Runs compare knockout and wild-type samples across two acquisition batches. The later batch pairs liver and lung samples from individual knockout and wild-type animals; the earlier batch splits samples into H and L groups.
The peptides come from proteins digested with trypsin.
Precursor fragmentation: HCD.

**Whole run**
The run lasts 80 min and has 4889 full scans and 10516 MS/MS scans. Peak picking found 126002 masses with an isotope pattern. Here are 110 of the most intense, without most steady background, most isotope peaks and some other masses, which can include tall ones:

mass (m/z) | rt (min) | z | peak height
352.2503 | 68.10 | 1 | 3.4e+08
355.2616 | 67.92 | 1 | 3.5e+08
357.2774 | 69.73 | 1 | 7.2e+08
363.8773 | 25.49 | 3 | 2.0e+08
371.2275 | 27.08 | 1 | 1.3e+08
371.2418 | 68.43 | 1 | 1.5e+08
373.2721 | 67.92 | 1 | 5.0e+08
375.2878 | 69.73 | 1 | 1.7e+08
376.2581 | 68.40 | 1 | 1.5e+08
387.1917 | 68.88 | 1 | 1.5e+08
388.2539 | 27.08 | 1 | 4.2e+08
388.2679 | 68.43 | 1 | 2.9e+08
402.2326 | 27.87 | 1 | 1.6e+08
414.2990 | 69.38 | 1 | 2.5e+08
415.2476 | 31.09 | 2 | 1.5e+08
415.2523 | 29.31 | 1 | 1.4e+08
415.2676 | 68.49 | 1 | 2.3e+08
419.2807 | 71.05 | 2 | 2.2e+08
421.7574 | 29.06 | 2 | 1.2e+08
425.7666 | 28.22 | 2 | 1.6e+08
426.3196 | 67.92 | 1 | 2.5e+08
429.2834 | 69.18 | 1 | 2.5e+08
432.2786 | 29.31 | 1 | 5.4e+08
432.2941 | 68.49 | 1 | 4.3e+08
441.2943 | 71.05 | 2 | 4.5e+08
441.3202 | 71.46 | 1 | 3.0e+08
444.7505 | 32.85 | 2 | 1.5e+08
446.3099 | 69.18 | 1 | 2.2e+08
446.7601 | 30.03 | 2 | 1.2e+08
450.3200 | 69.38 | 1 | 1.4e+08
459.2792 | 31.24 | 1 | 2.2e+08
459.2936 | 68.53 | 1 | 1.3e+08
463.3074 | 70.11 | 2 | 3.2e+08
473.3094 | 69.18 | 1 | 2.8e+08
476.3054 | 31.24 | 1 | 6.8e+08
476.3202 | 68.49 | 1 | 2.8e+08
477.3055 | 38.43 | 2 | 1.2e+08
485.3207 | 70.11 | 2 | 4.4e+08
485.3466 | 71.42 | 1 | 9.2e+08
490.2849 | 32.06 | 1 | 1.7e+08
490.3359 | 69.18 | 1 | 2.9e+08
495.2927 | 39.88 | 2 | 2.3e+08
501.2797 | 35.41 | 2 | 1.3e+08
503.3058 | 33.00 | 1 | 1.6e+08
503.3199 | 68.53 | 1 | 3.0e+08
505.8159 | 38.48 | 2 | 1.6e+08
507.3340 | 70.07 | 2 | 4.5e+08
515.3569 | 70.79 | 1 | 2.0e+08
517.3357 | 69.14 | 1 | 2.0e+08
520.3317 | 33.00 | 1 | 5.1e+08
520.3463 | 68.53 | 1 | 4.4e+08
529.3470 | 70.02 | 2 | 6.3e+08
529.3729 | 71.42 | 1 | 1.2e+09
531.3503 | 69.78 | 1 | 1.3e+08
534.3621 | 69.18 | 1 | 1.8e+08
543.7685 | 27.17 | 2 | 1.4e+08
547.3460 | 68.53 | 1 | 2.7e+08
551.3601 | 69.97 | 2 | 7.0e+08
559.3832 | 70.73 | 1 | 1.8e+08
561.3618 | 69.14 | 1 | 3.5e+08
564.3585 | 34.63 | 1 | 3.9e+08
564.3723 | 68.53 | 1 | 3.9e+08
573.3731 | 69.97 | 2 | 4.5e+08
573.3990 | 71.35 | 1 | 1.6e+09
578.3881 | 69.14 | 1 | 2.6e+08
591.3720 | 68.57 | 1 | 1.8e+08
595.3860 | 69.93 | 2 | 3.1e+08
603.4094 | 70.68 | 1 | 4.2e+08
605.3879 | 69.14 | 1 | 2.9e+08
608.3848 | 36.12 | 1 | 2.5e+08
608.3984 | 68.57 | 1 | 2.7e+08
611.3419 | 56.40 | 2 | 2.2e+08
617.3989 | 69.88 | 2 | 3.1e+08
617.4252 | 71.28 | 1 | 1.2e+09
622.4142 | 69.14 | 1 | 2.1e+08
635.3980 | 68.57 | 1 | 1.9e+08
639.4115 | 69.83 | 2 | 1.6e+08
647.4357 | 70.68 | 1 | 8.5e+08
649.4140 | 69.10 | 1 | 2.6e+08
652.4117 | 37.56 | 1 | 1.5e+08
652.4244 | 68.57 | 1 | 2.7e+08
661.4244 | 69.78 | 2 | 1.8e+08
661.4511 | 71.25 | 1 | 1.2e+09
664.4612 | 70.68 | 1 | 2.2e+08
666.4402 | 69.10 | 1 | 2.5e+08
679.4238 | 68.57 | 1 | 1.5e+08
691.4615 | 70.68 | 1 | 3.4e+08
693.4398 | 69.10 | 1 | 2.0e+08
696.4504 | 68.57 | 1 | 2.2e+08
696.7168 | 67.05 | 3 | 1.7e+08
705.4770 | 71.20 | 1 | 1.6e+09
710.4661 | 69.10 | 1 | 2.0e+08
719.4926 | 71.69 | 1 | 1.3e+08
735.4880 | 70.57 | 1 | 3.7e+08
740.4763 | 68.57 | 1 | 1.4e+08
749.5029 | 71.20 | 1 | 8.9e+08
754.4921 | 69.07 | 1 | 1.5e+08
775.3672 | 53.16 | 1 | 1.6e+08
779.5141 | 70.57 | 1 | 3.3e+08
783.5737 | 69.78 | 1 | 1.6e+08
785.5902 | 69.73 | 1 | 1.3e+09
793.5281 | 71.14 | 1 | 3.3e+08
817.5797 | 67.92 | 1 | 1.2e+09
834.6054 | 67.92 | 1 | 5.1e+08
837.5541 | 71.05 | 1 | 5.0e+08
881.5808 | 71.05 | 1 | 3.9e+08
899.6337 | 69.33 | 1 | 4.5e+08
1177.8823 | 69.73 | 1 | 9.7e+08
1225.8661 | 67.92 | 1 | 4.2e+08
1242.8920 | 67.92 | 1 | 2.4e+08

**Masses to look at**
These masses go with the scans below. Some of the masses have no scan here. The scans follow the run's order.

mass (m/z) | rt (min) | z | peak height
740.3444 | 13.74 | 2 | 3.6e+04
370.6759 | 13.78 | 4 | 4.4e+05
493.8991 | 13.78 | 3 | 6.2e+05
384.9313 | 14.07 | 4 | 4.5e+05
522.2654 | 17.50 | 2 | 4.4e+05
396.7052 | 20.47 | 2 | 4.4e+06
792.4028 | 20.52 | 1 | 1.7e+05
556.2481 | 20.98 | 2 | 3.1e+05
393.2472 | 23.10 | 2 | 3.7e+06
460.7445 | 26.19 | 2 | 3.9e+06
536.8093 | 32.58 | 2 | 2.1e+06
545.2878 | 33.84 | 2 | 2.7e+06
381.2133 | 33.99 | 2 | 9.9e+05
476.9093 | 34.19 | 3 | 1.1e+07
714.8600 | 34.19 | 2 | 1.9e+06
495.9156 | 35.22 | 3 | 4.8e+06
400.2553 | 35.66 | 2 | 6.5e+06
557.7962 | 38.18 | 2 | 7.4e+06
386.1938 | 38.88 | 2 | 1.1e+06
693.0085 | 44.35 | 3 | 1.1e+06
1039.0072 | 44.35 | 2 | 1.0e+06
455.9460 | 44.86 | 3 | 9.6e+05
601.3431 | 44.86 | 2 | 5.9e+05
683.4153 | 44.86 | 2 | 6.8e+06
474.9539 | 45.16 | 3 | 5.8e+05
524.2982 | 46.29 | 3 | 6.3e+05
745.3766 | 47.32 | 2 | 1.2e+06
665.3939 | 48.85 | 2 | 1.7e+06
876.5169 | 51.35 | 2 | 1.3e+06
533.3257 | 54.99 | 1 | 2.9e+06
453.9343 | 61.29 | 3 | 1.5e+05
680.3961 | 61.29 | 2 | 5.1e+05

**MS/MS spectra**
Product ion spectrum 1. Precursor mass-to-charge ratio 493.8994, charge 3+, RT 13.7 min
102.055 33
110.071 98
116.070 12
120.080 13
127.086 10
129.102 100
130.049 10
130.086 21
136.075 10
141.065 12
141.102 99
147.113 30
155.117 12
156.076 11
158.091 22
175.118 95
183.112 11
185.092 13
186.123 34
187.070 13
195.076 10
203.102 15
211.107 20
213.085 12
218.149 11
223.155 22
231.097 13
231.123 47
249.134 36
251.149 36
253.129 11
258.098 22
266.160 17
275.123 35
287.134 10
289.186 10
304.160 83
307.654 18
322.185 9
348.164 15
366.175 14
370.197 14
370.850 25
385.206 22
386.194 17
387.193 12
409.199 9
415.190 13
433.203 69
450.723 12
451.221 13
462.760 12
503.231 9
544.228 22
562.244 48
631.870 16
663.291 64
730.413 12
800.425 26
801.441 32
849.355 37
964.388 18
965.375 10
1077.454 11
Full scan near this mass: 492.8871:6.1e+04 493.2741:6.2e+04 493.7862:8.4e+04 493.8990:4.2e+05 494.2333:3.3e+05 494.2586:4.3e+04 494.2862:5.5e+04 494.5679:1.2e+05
Proposed sequence: KHHLDGETEEER (secure, 99%)
Matched peaks:
* 175.118 = y1+
* 304.160 = y2+
* 433.203 = y3+
* 562.244 = y4+
* 663.291 = y5+
* 849.355 = y7+
* 964.388 = y8+
* 266.160 = b2+
* 409.199 = b7++
* 158.091 = y1-NH3+
* 287.134 = y2-NH3+
* 415.190 = y3-H2O+
* 249.134 = b2-NH3+
* 385.206 = b3-H2O+
* 386.194 = b3-NH3+
* 307.654 = b5-NH3++
* 450.723 = b8-H2O++
* 187.070 = internal GE
* 203.102 = internal ET-CO
* 213.085 = internal ET-H2O
* 223.155 = internal HL-CO
* 231.097 = internal ET
* 251.149 = internal HL
* 275.123 = internal HH
* 366.175 = internal HLD
* 503.231 = internal HHLD
* 102.055 = E immonium
* 110.071 = H immonium
* 451.221 = b8-H2O++ iso1

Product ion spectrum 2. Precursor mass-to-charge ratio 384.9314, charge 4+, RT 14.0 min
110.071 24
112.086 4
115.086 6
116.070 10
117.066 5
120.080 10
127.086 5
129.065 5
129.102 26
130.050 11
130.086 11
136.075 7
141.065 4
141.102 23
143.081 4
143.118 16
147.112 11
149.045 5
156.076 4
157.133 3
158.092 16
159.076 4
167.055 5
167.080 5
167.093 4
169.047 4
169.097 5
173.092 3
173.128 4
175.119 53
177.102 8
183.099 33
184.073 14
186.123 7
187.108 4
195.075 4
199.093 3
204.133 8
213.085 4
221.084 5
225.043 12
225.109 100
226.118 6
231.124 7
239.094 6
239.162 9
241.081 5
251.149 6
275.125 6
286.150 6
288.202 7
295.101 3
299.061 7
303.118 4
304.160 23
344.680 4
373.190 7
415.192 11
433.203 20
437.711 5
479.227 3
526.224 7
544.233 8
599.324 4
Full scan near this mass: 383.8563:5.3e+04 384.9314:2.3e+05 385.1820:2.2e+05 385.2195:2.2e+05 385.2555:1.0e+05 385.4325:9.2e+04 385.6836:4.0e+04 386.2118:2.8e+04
Proposed sequence: [Carbamidomethyl]-KHHLDGETEEER (outside chance, 35%) or KH[Carbamidomethyl]HLDGETEEER (outside chance, 15%) or KHH[Carbamidomethyl]LDGETEEER (outside chance, 15%)
Matched peaks under the best match:
* 175.119 = y1+
* 304.160 = y2+
* 433.203 = y3+
* 186.123 = b1+
* 344.680 = b5++
* 373.190 = b6++
* 437.711 = b7++
* 158.092 = y1-NH3+
* 286.150 = y2-H2O+
* 415.192 = y3-H2O+
* 544.233 = y4-H2O+
* 479.227 = b8-H2O++
* 110.071 = H immonium
* 112.086 = R-NH3 immonium

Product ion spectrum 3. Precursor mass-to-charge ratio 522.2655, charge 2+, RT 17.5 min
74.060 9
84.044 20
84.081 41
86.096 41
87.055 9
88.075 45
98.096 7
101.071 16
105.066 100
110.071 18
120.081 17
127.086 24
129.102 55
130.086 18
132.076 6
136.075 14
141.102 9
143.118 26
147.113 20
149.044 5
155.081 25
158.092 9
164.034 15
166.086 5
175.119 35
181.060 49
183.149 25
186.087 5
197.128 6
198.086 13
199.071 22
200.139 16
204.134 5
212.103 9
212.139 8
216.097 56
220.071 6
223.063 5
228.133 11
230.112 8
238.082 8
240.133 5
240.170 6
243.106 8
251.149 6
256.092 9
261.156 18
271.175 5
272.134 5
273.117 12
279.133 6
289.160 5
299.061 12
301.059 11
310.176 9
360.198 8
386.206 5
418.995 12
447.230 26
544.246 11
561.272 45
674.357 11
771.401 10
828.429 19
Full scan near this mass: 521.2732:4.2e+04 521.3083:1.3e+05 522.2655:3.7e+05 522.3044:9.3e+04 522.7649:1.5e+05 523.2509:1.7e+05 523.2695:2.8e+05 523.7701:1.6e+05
Proposed sequence: SQGPINSANR (secure, 99%)
Matched peaks:
* 175.119 = y1+
* 289.160 = y2+
* 360.198 = y3+
* 447.230 = y4+
* 561.272 = y5+
* 674.357 = y6+
* 771.401 = y7+
* 386.206 = y7++
* 828.429 = y8+
* 216.097 = b2+
* 273.117 = b3+
* 158.092 = y1-NH3+
* 272.134 = y2-NH3+
* 544.246 = y5-NH3+
* 198.086 = b2-H2O+
* 199.071 = b2-NH3+
* 256.092 = b3-NH3+
* 84.044 = Q-NH3 immonium
* 86.096 = L/I immonium
* 87.055 = N immonium
* 101.071 = Q immonium

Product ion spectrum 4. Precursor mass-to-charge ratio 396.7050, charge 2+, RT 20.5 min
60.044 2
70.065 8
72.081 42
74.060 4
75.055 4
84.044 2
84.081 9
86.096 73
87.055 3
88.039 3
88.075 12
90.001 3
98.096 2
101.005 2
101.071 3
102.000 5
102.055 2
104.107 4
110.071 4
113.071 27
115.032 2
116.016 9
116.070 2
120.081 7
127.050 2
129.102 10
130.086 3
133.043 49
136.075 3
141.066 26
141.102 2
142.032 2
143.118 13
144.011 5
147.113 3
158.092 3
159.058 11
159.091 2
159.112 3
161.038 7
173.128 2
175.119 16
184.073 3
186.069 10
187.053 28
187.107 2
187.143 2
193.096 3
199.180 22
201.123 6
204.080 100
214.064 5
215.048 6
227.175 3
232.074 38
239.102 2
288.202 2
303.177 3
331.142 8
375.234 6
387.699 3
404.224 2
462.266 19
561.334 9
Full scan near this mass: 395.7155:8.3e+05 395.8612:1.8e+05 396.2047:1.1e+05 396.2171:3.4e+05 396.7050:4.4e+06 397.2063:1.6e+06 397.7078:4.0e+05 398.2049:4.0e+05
Proposed sequence: C[Carbamidomethyl]AVSSIR (probable, 95%)
Matched peaks:
* 175.119 = y1+
* 288.202 = y2+
* 375.234 = y3+
* 462.266 = y4+
* 561.334 = y5+
* 232.074 = b2+
* 331.142 = b3+
* 158.092 = y1-NH3+
* 214.064 = b2-H2O+
* 133.043 = a1+
* 204.080 = a2+
* 387.699 = precursor-H2O++
* 159.112 = internal VS-CO
* 173.128 = internal SI-CO
* 187.107 = internal VS
* 201.123 = internal SI
* 60.044 = S immonium
* 72.081 = V immonium
* 86.096 = L/I immonium

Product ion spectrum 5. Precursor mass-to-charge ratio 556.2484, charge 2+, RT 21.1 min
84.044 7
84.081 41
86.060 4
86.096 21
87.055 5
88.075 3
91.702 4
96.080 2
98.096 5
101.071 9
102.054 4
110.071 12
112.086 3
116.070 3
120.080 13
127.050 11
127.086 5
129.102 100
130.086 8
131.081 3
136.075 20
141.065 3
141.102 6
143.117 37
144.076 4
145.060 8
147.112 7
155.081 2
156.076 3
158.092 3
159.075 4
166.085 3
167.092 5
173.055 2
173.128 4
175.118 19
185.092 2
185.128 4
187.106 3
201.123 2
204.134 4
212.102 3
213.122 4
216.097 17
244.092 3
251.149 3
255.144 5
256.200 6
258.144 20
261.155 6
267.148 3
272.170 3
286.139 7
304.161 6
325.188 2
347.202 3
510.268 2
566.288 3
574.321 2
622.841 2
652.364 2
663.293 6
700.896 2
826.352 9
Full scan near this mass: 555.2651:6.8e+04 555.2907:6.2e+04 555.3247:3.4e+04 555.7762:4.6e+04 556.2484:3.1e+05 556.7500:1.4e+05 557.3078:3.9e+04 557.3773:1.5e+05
Proposed sequence: [Carbamidomethyl]-VEYTEEER (uncertain, 40%)
Matched peaks:
* 175.118 = y1+
* 304.161 = y2+
* 663.293 = y5+
* 826.352 = y6+
* 286.139 = b2+
* 158.092 = y1-NH3+
* 129.102 = a1+
* 258.144 = a2+
* 84.044 = E-H2O immonium
* 102.054 = E immonium
* 112.086 = R-NH3 immonium
* 136.075 = Y immonium

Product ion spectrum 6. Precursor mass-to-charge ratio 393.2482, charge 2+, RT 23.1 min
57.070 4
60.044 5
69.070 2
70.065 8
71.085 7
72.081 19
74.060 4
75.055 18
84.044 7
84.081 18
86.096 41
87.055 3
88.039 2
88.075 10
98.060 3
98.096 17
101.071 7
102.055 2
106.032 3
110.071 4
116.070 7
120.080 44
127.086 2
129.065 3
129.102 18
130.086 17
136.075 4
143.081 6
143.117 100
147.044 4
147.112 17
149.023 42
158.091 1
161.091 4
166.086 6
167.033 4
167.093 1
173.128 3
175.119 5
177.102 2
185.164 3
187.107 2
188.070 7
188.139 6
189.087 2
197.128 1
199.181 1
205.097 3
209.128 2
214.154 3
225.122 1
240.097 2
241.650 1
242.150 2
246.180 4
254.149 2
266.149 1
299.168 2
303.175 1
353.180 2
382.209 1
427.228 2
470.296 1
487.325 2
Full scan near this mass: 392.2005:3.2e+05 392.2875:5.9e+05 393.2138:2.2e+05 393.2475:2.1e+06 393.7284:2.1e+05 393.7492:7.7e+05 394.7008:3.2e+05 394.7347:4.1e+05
Proposed sequence: QVAQLVK (outside chance, 30%) or [Carbamidomethyl]-LAGQVLK (outside chance, 5%)
Matched peaks under the best match:
* 147.112 = y1+
* 246.180 = y2+
* 487.325 = y4+
* 299.168 = b3+
* 427.228 = b4+
* 129.102 = y1-H2O+
* 130.086 = y1-NH3+
* 470.296 = y4-NH3+
* 101.071 = a1+
* 72.081 = V immonium
* 84.044 = Q-NH3 immonium
* 84.081 = K-NH3 immonium
* 86.096 = L/I immonium

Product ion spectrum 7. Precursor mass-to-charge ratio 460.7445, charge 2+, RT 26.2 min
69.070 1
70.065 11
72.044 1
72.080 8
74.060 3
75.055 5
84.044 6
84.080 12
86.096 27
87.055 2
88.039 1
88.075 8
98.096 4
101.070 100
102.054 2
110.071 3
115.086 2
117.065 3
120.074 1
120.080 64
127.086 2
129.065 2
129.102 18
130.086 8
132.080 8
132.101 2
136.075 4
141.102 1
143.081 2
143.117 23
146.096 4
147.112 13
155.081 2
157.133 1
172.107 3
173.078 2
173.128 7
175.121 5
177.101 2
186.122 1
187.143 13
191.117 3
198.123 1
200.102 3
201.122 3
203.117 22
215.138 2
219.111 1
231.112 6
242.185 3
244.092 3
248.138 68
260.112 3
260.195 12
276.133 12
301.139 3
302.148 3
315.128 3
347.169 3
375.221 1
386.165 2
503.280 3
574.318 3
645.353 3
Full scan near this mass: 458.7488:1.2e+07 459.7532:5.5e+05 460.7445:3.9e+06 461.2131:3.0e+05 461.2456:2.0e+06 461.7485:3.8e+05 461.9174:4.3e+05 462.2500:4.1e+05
Proposed sequence: [Carbamidomethyl]-AFAAGADIK (favoured, 75%)
Matched peaks:
* 147.112 = y1+
* 260.195 = y2+
* 375.221 = y3+
* 503.280 = y5+
* 574.318 = y6+
* 645.353 = y7+
* 129.065 = b1+
* 276.133 = b2+
* 347.169 = b3+
* 129.102 = y1-H2O+
* 130.086 = y1-NH3+
* 242.185 = y2-H2O+
* 101.070 = a1+
* 248.138 = a2+
* 115.086 = internal AA-CO
* 143.081 = internal AA
* 191.117 = internal FA-CO
* 200.102 = internal AAG
* 219.111 = internal FA
* 244.092 = internal GAD
* 315.128 = internal AGAD
* 84.080 = K-NH3 immonium
* 86.096 = L/I immonium
* 88.039 = D immonium
* 120.080 = F immonium

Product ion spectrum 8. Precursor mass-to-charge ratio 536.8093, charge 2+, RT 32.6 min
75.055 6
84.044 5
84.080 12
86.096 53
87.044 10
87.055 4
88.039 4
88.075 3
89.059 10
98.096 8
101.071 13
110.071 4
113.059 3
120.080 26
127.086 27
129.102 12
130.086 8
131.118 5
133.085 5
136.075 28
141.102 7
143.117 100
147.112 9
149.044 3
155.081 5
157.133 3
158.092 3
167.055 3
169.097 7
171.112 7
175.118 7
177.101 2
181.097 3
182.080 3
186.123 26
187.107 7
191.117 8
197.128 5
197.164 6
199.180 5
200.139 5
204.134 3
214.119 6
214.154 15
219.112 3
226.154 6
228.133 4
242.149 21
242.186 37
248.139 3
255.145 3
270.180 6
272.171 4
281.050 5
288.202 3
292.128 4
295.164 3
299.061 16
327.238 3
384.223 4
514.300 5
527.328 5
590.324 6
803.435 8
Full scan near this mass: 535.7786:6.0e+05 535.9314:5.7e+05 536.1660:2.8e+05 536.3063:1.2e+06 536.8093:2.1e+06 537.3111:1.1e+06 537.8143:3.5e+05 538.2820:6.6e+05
Proposed sequence: [Carbamidomethyl]-IVNVSSALGR (outside chance, 25%)
Matched peaks:
* 175.118 = y1+
* 590.324 = y6+
* 803.435 = y8+
* 171.112 = b1+
* 270.180 = b2+
* 384.223 = b3+
* 158.092 = y1-NH3+
* 143.117 = a1+
* 242.186 = a2+
* 242.149 = internal ALG
* 86.096 = L/I immonium
* 87.055 = N immonium

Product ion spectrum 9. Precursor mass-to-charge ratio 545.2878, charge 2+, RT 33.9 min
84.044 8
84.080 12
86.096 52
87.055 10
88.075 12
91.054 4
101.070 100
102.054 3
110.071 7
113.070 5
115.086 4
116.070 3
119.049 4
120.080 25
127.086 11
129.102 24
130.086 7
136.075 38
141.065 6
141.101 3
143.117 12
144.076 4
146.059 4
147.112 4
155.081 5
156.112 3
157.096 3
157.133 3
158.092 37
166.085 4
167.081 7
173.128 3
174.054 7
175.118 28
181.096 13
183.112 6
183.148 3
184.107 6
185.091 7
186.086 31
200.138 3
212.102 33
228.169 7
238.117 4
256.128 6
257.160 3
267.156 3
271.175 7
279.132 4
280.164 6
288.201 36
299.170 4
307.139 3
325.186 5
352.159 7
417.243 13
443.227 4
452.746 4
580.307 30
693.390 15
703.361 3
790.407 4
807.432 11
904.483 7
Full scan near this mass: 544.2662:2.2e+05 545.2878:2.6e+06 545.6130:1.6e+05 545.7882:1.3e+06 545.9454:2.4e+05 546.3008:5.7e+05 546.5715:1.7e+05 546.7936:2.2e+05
Proposed sequence: [Carbamidomethyl]-AGPNIYELR (favoured, 70%)
Matched peaks:
* 175.118 = y1+
* 288.201 = y2+
* 417.243 = y3+
* 580.307 = y4+
* 693.390 = y5+
* 807.432 = y6+
* 904.483 = y7+
* 452.746 = y7++
* 186.086 = b2+
* 271.175 = y2-NH3+
* 790.407 = y6-NH3+
* 101.070 = a1+
* 158.092 = a2+
* 127.086 = internal GP-CO
* 155.081 = internal GP
* 184.107 = internal PN-CO
* 212.102 = internal PN
* 325.186 = internal PNI
* 84.044 = E-H2O immonium
* 86.096 = L/I immonium
* 87.055 = N immonium
* 102.054 = E immonium
* 136.075 = Y immonium

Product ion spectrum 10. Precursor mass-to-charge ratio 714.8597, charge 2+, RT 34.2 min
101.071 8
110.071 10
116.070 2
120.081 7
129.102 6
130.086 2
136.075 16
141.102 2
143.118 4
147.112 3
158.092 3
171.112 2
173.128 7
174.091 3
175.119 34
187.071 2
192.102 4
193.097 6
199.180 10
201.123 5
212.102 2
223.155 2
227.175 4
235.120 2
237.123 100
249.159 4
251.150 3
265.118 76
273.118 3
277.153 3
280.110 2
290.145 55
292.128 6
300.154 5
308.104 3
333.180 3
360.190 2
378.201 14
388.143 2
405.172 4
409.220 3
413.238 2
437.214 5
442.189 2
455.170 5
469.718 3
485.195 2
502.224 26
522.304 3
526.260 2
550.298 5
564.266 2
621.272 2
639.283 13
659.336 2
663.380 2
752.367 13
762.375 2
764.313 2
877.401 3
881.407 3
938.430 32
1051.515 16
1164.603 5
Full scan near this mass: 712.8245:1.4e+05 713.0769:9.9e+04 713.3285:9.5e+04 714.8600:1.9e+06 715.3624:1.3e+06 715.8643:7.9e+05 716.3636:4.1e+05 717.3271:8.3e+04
Proposed sequence: TYIIGELHPDDR (secure, 99%)
Matched peaks:
* 175.119 = y1+
* 290.145 = y2+
* 405.172 = y3+
* 502.224 = y4+
* 639.283 = y5+
* 752.367 = y6+
* 881.407 = y7+
* 938.430 = y8+
* 469.718 = y8++
* 1051.515 = y9+
* 526.260 = y9++
* 1164.603 = y10+
* 265.118 = b2+
* 378.201 = b3+
* 158.092 = y1-NH3+
* 273.118 = y2-NH3+
* 388.143 = y3-NH3+
* 485.195 = y4-NH3+
* 621.272 = y5-H2O+
* 360.190 = b3-H2O+
* 659.336 = b6-H2O+
* 237.123 = a2+
* 143.118 = internal IG-CO
* 171.112 = internal IG
* 187.071 = internal GE
* 199.180 = internal II-CO
* 223.155 = internal LH-CO
* 227.175 = internal II
* 235.120 = internal HP
* 249.159 = internal YI-CO
* 251.150 = internal LH
* 277.153 = internal YI
* 300.154 = internal IGE
* 413.238 = internal IIGE
* 437.214 = internal GELH
* 110.071 = H immonium
* 136.075 = Y immonium

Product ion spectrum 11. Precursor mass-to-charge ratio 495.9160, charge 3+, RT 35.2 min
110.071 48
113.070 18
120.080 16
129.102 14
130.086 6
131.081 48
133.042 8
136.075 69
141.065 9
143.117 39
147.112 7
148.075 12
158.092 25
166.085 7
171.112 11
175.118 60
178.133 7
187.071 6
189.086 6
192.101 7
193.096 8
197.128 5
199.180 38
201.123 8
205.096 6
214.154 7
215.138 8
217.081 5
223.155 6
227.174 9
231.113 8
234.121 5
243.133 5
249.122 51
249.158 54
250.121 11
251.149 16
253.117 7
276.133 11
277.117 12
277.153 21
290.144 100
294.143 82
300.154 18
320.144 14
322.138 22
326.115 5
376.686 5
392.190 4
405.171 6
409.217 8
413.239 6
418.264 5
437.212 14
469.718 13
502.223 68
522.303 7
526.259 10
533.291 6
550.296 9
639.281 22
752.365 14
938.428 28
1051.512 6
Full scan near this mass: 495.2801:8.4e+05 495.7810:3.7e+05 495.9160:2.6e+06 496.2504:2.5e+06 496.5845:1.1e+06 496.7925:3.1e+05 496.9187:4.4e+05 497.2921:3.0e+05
Relative to scan 10, this peptide measures about 57.02 Da heavier. Shared peaks include scan 10's y3+, y4+, y5+, y6+, y8+, y8++, y9+ and y9++. Shifted by that mass: scan 10's b2+ to 322.138.
Proposed sequence: [Carbamidomethyl]-TYIIGELHPDDR (favoured, 70%)
Matched peaks:
* 175.118 = y1+
* 290.144 = y2+
* 405.171 = y3+
* 502.223 = y4+
* 639.281 = y5+
* 320.144 = y5++
* 752.365 = y6+
* 376.686 = y6++
* 938.428 = y8+
* 469.718 = y8++
* 1051.512 = y9+
* 526.259 = y9++
* 322.138 = b2+
* 158.092 = y1-NH3+
* 131.081 = a1+
* 294.143 = a2+
* 143.117 = internal IG-CO
* 171.112 = internal IG
* 187.071 = internal GE
* 199.180 = internal II-CO
* 215.138 = internal EL-CO
* 223.155 = internal LH-CO
* 227.174 = internal II
* 243.133 = internal EL
* 249.158 = internal YI-CO
* 251.149 = internal LH
* 277.153 = internal YI
* 300.154 = internal IGE
* 413.239 = internal IIGE
* 437.212 = internal GELH
* 110.071 = H immonium
* 136.075 = Y immonium

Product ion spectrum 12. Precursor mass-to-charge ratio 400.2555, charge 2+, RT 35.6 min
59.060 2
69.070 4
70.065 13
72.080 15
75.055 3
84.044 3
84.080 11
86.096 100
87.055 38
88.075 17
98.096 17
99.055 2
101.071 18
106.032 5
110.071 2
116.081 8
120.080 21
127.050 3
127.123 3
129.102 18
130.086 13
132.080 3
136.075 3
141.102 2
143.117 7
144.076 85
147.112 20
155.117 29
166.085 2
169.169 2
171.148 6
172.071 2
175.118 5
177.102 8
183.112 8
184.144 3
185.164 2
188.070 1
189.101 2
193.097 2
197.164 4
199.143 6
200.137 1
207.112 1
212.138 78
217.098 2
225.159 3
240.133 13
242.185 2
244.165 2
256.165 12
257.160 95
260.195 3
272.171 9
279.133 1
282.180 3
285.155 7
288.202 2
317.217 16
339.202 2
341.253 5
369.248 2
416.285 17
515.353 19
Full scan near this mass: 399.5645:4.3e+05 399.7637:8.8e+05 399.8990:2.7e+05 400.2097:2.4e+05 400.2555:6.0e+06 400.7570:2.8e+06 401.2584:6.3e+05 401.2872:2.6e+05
Proposed sequence: [Carbamidomethyl]-NLVVIGK (uncertain, 45%)
Matched peaks:
* 147.112 = y1+
* 317.217 = y3+
* 416.285 = y4+
* 515.353 = y5+
* 172.071 = b1+
* 285.155 = b2+
* 129.102 = y1-H2O+
* 130.086 = y1-NH3+
* 144.076 = a1+
* 257.160 = a2+
* 171.148 = internal VV-CO
* 199.143 = internal VV
* 369.248 = internal VVIG
* 72.080 = V immonium
* 84.080 = K-NH3 immonium
* 86.096 = L/I immonium
* 87.055 = N immonium

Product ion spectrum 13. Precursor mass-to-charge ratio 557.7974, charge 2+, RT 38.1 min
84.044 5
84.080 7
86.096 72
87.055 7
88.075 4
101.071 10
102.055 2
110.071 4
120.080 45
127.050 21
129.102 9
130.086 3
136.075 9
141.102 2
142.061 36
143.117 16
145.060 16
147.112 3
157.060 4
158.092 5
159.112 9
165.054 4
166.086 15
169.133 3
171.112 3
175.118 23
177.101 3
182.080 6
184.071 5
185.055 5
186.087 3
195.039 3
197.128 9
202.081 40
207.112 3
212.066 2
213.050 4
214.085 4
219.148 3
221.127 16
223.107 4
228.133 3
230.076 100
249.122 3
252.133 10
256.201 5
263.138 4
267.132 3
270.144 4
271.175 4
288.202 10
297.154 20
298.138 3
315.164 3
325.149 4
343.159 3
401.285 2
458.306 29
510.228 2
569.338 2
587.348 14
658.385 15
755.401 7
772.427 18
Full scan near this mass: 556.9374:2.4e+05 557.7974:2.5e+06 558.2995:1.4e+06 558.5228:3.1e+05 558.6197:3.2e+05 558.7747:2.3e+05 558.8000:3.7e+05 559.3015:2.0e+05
Proposed sequence: [Carbamidomethyl]-DGLNAEGLLR (uncertain, 50%) or D[Carbamidomethyl]GLNAEGLLR (outside chance, 10%)
Matched peaks under the best match:
* 175.118 = y1+
* 288.202 = y2+
* 401.285 = y3+
* 458.306 = y4+
* 587.348 = y5+
* 658.385 = y6+
* 772.427 = y7+
* 230.076 = b2+
* 343.159 = b3+
* 158.092 = y1-NH3+
* 271.175 = y2-NH3+
* 569.338 = y5-H2O+
* 755.401 = y7-NH3+
* 212.066 = b2-H2O+
* 325.149 = b3-H2O+
* 510.228 = b5-H2O+
* 145.060 = a1+
* 202.081 = a2+
* 315.164 = a3+
* 143.117 = internal GL-CO
* 171.112 = internal GL
* 186.087 = internal NA
* 228.133 = internal LN
* 84.044 = E-H2O immonium
* 86.096 = L/I immonium
* 87.055 = N immonium
* 102.055 = E immonium

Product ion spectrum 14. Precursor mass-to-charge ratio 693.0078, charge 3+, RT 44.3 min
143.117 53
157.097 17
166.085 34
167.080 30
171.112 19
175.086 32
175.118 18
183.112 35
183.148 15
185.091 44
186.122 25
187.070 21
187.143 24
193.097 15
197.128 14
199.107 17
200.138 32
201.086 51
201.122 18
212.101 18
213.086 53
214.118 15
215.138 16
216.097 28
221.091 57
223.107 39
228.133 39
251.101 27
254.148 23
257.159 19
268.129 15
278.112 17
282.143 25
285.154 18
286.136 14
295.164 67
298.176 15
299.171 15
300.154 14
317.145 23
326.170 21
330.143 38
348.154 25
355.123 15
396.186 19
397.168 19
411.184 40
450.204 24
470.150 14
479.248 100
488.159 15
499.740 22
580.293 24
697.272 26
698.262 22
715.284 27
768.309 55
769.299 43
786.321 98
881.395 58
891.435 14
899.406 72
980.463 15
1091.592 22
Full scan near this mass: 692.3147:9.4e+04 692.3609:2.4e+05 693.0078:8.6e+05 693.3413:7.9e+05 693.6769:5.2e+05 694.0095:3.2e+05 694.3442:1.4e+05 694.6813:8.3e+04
Proposed sequence: QVADEGDALVAGGVSQTPSYL (probable, 90%)
Matched peaks:
* 295.164 = y2+
* 479.248 = y4+
* 580.293 = y5+
* 228.133 = b2+
* 299.171 = b3+
* 715.284 = b7+
* 786.321 = b8+
* 899.406 = b9+
* 282.143 = b3-NH3+
* 396.186 = b4-H2O+
* 397.168 = b4-NH3+
* 697.272 = b7-H2O+
* 698.262 = b7-NH3+
* 768.309 = b8-H2O+
* 769.299 = b8-NH3+
* 881.395 = b9-H2O+
* 980.463 = b10-H2O+
* 200.138 = a2+
* 214.118 = internal GGV
* 285.154 = internal VAGG
* 286.136 = internal VAD
* 300.154 = internal DAL
* 317.145 = internal SQT
* 330.143 = internal PSY-H2O
* 348.154 = internal PSY

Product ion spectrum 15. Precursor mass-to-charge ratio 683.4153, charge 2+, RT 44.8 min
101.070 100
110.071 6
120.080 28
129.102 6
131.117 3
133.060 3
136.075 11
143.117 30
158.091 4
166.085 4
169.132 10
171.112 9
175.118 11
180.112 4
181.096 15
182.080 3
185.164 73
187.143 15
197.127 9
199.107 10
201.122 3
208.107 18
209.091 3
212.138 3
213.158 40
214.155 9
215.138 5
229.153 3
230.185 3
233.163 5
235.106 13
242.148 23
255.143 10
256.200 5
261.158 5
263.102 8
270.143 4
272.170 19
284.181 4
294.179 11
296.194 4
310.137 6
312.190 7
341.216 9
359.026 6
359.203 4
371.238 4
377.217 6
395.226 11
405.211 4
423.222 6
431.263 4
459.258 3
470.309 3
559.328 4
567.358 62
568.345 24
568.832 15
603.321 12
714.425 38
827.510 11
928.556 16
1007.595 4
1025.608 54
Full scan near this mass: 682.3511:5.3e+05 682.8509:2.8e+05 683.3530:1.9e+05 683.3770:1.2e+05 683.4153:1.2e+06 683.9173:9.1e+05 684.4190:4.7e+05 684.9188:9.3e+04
Proposed sequence: VLQPTIFPVVPR (secure, 99%)
Matched peaks:
* 175.118 = y1+
* 272.170 = y2+
* 371.238 = y3+
* 470.309 = y4+
* 567.358 = y5+
* 714.425 = y6+
* 827.510 = y7+
* 928.556 = y8+
* 1025.608 = y9+
* 213.158 = b2+
* 341.216 = b3+
* 158.091 = y1-NH3+
* 255.143 = y2-NH3+
* 1007.595 = y9-H2O+
* 185.164 = a2+
* 169.132 = internal PV-CO
* 171.112 = internal PT-CO
* 181.096 = internal PT-H2O
* 187.143 = internal TI-CO
* 197.127 = internal PV
* 199.107 = internal PT
* 214.155 = internal LQ-CO
* 215.138 = internal TI
* 233.163 = internal IF-CO
* 242.148 = internal LQ
* 261.158 = internal IF
* 294.179 = internal PTI-H2O
* 296.194 = internal PVV
* 312.190 = internal PTI
* 459.258 = internal PTIF
* 101.070 = Q immonium
* 120.080 = F immonium

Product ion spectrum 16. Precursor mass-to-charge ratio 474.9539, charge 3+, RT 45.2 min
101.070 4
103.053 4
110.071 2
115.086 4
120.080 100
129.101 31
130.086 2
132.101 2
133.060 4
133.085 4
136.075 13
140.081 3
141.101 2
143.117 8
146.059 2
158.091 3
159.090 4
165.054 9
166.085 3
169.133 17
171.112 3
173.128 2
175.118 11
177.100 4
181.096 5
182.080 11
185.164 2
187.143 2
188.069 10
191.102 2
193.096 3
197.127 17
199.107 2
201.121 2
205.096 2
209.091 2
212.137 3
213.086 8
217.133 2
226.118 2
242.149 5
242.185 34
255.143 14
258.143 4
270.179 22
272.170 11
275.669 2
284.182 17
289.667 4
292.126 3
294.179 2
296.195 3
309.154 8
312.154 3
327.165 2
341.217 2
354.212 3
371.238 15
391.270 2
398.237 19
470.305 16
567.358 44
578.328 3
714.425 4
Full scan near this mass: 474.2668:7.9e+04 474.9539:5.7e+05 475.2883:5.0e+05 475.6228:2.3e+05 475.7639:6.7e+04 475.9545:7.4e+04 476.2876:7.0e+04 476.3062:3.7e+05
Compared with scan 15, this peptide measures about 57.02 Da heavier. The peaks in common include that scan's y1+, y2+, y3+, y4+, y5+ and y6+. Moved by the same mass: that scan's b2+ to 270.179, b3+ to 398.237.
Proposed sequence: [Carbamidomethyl]-VLQPTIFPVVPR (favoured, 70%)
Matched peaks:
* 175.118 = y1+
* 272.170 = y2+
* 371.238 = y3+
* 470.305 = y4+
* 567.358 = y5+
* 284.182 = y5++
* 714.425 = y6+
* 270.179 = b2+
* 398.237 = b3+
* 158.091 = y1-NH3+
* 255.143 = y2-NH3+
* 354.212 = y3-NH3+
* 275.669 = y5-NH3++
* 578.328 = b5-H2O+
* 129.101 = a1+
* 242.185 = a2+
* 169.133 = internal PV-CO
* 171.112 = internal PT-CO
* 181.096 = internal PT-H2O
* 197.127 = internal PV
* 199.107 = internal PT
* 226.118 = internal QP
* 242.149 = internal LQ
* 296.195 = internal PVV
* 309.154 = internal QPT-H2O
* 327.165 = internal QPT
* 101.070 = Q immonium
* 120.080 = F immonium

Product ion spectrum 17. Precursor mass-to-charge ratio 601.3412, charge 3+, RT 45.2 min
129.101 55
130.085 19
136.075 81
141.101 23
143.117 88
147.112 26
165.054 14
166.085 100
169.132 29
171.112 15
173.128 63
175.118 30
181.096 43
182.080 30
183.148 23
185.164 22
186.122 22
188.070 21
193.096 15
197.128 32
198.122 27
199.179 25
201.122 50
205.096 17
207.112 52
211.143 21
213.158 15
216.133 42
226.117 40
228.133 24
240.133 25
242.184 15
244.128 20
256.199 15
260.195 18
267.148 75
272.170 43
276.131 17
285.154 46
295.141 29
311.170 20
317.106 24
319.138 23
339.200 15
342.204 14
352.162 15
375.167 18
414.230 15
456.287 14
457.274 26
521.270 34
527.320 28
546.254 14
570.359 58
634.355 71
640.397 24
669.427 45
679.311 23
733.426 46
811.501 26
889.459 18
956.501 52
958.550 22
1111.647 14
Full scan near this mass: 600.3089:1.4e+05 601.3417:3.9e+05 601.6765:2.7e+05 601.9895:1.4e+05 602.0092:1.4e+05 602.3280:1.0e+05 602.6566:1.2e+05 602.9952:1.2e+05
Proposed sequence: [Carbamidomethyl]-KLDILSNDLVINM[Oxidation]LK (favoured, 65%)
Matched peaks:
* 147.112 = y1+
* 260.195 = y2+
* 521.270 = y4+
* 634.355 = y5+
* 733.426 = y6+
* 186.122 = b1+
* 414.230 = b3+
* 527.320 = b4+
* 640.397 = b5+
* 956.501 = b8+
* 129.101 = y1-H2O+
* 130.085 = y1-NH3+
* 242.184 = y2-H2O+
* 457.274 = y4-CH4SO+
* 570.359 = y5-CH4SO+
* 669.427 = y6-CH4SO+
* 141.101 = b2-H2O++

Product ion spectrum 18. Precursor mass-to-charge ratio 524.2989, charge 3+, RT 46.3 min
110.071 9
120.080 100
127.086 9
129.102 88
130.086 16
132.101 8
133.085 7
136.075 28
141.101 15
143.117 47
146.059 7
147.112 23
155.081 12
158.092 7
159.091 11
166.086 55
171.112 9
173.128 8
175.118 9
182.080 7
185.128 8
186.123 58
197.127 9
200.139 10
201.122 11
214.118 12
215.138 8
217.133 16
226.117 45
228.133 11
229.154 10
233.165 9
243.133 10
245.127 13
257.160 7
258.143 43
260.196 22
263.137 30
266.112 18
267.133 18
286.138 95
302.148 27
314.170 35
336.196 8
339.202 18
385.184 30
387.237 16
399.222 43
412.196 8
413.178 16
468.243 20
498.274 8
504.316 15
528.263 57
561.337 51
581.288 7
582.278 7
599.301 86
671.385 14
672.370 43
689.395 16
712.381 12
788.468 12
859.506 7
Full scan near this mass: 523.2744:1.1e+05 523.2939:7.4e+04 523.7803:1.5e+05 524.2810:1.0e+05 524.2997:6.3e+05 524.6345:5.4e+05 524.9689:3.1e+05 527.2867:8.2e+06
Proposed sequence: [Carbamidomethyl]-VEIEAIAVQGPFIK (favoured, 75%)
Matched peaks:
* 147.112 = y1+
* 260.196 = y2+
* 504.316 = y4+
* 561.337 = y5+
* 689.395 = y6+
* 788.468 = y7+
* 859.506 = y8+
* 286.138 = b2+
* 399.222 = b3+
* 528.263 = b4+
* 599.301 = b5+
* 712.381 = b6+
* 130.086 = y1-NH3+
* 672.370 = y6-NH3+
* 581.288 = b5-H2O+
* 129.102 = a1+
* 258.143 = a2+
* 127.086 = internal GP-CO
* 143.117 = internal AV-CO
* 155.081 = internal GP
* 171.112 = internal AV
* 185.128 = internal AI
* 200.139 = internal VQ-CO
* 215.138 = internal EI-CO
* 217.133 = internal PF-CO
* 228.133 = internal VQ
* 243.133 = internal EI
* 245.127 = internal PF
* 302.148 = internal GPF
* 314.170 = internal IEA
* 120.080 = F immonium

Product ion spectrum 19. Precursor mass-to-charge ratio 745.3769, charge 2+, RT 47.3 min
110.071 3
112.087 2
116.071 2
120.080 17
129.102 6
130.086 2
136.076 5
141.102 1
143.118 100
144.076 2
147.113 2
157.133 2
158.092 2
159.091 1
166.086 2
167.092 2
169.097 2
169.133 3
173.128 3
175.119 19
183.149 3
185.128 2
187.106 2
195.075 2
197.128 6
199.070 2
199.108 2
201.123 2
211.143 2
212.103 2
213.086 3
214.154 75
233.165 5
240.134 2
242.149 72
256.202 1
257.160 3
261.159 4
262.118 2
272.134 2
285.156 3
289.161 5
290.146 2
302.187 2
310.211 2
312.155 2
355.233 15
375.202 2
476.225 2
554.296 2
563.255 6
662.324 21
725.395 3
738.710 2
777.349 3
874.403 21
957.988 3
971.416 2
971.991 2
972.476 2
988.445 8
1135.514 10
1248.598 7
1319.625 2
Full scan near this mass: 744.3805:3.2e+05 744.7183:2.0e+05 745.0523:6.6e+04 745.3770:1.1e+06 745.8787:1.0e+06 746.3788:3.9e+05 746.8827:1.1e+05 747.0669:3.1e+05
Proposed sequence: [Carbamidomethyl]-LALFNPDVSWDR (probable, 90%)
Matched peaks:
* 175.119 = y1+
* 290.146 = y2+
* 476.225 = y3+
* 563.255 = y4+
* 662.324 = y5+
* 777.349 = y6+
* 874.403 = y7+
* 988.445 = y8+
* 1135.514 = y9+
* 1248.598 = y10+
* 1319.625 = y11+
* 242.149 = b2+
* 355.233 = b3+
* 158.092 = y1-NH3+
* 272.134 = y2-H2O+
* 971.416 = y8-NH3+
* 143.118 = a1+
* 214.154 = a2+
* 157.133 = internal AL-CO
* 169.097 = internal VS-H2O
* 185.128 = internal AL
* 187.106 = internal VS
* 212.103 = internal NP
* 213.086 = internal PD
* 233.165 = internal LF-CO
* 261.159 = internal LF
* 262.118 = internal FN
* 312.155 = internal PDV
* 375.202 = internal LFN
* 112.087 = R-NH3 immonium
* 120.080 = F immonium
* 159.091 = W immonium

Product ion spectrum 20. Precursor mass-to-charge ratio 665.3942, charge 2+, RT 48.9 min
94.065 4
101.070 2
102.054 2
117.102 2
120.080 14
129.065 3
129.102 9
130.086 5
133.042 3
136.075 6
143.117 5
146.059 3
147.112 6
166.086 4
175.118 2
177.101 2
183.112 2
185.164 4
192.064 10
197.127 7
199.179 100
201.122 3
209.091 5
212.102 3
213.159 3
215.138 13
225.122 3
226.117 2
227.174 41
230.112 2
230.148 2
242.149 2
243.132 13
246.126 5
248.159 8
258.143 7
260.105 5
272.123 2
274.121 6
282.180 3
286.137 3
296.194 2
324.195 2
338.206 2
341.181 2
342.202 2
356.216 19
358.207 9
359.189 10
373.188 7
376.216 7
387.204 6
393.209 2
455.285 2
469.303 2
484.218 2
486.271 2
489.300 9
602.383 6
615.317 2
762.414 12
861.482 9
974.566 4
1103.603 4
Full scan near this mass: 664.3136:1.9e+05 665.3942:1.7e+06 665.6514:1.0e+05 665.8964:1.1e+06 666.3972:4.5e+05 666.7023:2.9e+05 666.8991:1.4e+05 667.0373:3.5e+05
Proposed sequence: LIEIVC[Carbamidomethyl]LIQTK (secure, 99%)
Matched peaks:
* 147.112 = y1+
* 248.159 = y2+
* 376.216 = y3+
* 489.300 = y4+
* 602.383 = y5+
* 762.414 = y6+
* 861.482 = y7+
* 974.566 = y8+
* 1103.603 = y9+
* 227.174 = b2+
* 356.216 = b3+
* 469.303 = b4+
* 129.102 = y1-H2O+
* 130.086 = y1-NH3+
* 230.148 = y2-H2O+
* 358.207 = y3-H2O+
* 359.189 = y3-NH3+
* 338.206 = b3-H2O+
* 199.179 = a2+
* 185.164 = internal IV-CO
* 212.102 = internal QT-H2O
* 213.159 = internal IV
* 215.138 = internal IE-CO
* 225.122 = internal IE-H2O
* 230.112 = internal QT
* 242.149 = internal IQ
* 243.132 = internal IE
* 246.126 = internal C[Carbamidomethyl]L-CO
* 260.105 = internal VC[Carbamidomethyl]
* 274.121 = internal C[Carbamidomethyl]L
* 342.202 = internal EIV
* 373.188 = internal IVC[Carbamidomethyl]
* 387.204 = internal C[Carbamidomethyl]LI
* 455.285 = internal IEIV
* 486.271 = internal IVC[Carbamidomethyl]L
* 101.070 = Q immonium
* 102.054 = E immonium
* 133.042 = C(cam) immonium

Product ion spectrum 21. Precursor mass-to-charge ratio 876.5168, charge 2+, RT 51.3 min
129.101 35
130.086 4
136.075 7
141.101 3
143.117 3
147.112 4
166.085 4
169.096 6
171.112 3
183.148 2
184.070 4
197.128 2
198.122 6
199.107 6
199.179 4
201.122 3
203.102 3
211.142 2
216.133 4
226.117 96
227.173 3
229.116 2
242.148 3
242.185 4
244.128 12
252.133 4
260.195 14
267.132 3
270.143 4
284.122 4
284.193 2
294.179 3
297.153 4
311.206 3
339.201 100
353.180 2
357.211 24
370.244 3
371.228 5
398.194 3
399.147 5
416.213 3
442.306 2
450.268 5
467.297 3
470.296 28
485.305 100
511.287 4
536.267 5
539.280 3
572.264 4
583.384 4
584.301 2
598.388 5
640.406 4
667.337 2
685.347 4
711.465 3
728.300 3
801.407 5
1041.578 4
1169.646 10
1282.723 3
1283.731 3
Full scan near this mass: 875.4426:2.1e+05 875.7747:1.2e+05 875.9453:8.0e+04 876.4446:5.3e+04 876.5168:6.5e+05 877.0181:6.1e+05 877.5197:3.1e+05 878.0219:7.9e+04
Proposed sequence: [Carbamidomethyl]-VSILIGASQDLIPQLK (favoured, 75%)
Matched peaks:
* 147.112 = y1+
* 260.195 = y2+
* 485.305 = y4+
* 598.388 = y5+
* 711.465 = y6+
* 1041.578 = y9+
* 1169.646 = y11+
* 1282.723 = y12+
* 244.128 = b2+
* 357.211 = b3+
* 470.296 = b4+
* 583.384 = b5+
* 640.406 = b6+
* 130.086 = y1-NH3+
* 242.185 = y2-H2O+
* 370.244 = y3-H2O+
* 371.228 = y3-NH3+
* 467.297 = y4-H2O+
* 226.117 = b2-H2O+
* 339.201 = b3-H2O+
* 129.101 = a1+
* 216.133 = a2+
* 143.117 = internal IG-CO
* 171.112 = internal IG
* 183.148 = internal IP-CO
* 199.179 = internal IL-CO
* 201.122 = internal SI
* 211.142 = internal IP
* 227.173 = internal IL
* 229.116 = internal DL
* 242.148 = internal QL
* 284.193 = internal LIG
* 1283.731 = y12+ iso1

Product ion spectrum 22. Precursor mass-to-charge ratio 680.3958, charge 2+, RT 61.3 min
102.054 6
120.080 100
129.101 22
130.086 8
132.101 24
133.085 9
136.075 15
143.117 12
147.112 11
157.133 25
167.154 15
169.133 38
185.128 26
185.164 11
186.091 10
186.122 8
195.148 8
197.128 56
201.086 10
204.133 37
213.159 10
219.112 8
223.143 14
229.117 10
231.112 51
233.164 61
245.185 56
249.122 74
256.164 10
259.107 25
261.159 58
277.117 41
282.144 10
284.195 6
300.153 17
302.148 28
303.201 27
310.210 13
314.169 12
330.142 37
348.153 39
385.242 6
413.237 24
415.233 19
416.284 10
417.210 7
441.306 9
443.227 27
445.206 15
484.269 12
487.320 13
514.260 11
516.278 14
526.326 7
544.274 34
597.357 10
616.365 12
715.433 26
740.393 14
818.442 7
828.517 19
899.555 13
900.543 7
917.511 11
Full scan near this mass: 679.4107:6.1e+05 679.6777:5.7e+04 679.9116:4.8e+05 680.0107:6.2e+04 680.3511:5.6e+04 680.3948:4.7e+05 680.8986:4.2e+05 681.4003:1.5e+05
Proposed sequence: EFALAIVEALVGK (secure, 99%)
Matched peaks:
* 147.112 = y1+
* 204.133 = y2+
* 303.201 = y3+
* 416.284 = y4+
* 487.320 = y5+
* 616.365 = y6+
* 715.433 = y7+
* 828.517 = y8+
* 899.555 = y9+
* 277.117 = b2+
* 348.153 = b3+
* 129.101 = y1-H2O+
* 130.086 = y1-NH3+
* 186.122 = y2-H2O+
* 259.107 = b2-H2O+
* 330.142 = b3-H2O+
* 443.227 = b4-H2O+
* 514.260 = b5-H2O+
* 102.054 = a1+
* 249.122 = a2+
* 256.164 = internal ALA
* 282.144 = internal VEA-H2O
* 284.195 = internal AIV
* 300.153 = internal VEA
* 314.169 = internal EAL
* 413.237 = internal AIVE
* 120.080 = F immonium

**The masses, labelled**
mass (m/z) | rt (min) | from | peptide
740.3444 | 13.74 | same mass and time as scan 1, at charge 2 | KHHLDGETEEER
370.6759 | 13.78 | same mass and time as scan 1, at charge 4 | KHHLDGETEEER
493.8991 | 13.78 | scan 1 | KHHLDGETEEER
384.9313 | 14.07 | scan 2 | [Carbamidomethyl]-KHHLDGETEEER (only a guess)
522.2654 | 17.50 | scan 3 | SQGPINSANR
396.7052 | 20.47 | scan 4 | C[Carbamidomethyl]AVSSIR
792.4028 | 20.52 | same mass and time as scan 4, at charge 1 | C[Carbamidomethyl]AVSSIR
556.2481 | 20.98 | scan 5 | [Carbamidomethyl]-VEYTEEER (only a guess)
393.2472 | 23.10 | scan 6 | QVAQLVK (only a guess)
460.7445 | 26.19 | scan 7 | [Carbamidomethyl]-AFAAGADIK (uncertain)
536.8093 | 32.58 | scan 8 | [Carbamidomethyl]-IVNVSSALGR (only a guess)
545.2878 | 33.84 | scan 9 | [Carbamidomethyl]-AGPNIYELR (uncertain)
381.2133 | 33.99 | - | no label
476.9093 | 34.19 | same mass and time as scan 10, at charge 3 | TYIIGELHPDDR
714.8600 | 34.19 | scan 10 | TYIIGELHPDDR
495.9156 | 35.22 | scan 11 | [Carbamidomethyl]-TYIIGELHPDDR (uncertain)
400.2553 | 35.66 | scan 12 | [Carbamidomethyl]-NLVVIGK (only a guess)
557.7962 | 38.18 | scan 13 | [Carbamidomethyl]-DGLNAEGLLR (uncertain)
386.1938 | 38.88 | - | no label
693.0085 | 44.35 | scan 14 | QVADEGDALVAGGVSQTPSYL
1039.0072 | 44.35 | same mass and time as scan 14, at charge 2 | QVADEGDALVAGGVSQTPSYL
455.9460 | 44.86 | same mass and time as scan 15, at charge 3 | VLQPTIFPVVPR
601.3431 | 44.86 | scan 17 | [Carbamidomethyl]-KLDILSNDLVINM[Oxidation]LK (uncertain)
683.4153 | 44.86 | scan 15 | VLQPTIFPVVPR
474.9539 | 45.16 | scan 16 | [Carbamidomethyl]-VLQPTIFPVVPR (uncertain)
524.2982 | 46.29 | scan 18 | [Carbamidomethyl]-VEIEAIAVQGPFIK (uncertain)
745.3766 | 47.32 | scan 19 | [Carbamidomethyl]-LALFNPDVSWDR
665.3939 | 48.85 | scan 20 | LIEIVC[Carbamidomethyl]LIQTK
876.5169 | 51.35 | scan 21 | [Carbamidomethyl]-VSILIGASQDLIPQLK (uncertain)
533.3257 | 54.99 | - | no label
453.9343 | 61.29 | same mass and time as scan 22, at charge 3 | EFALAIVEALVGK
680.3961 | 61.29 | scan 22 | EFALAIVEALVGK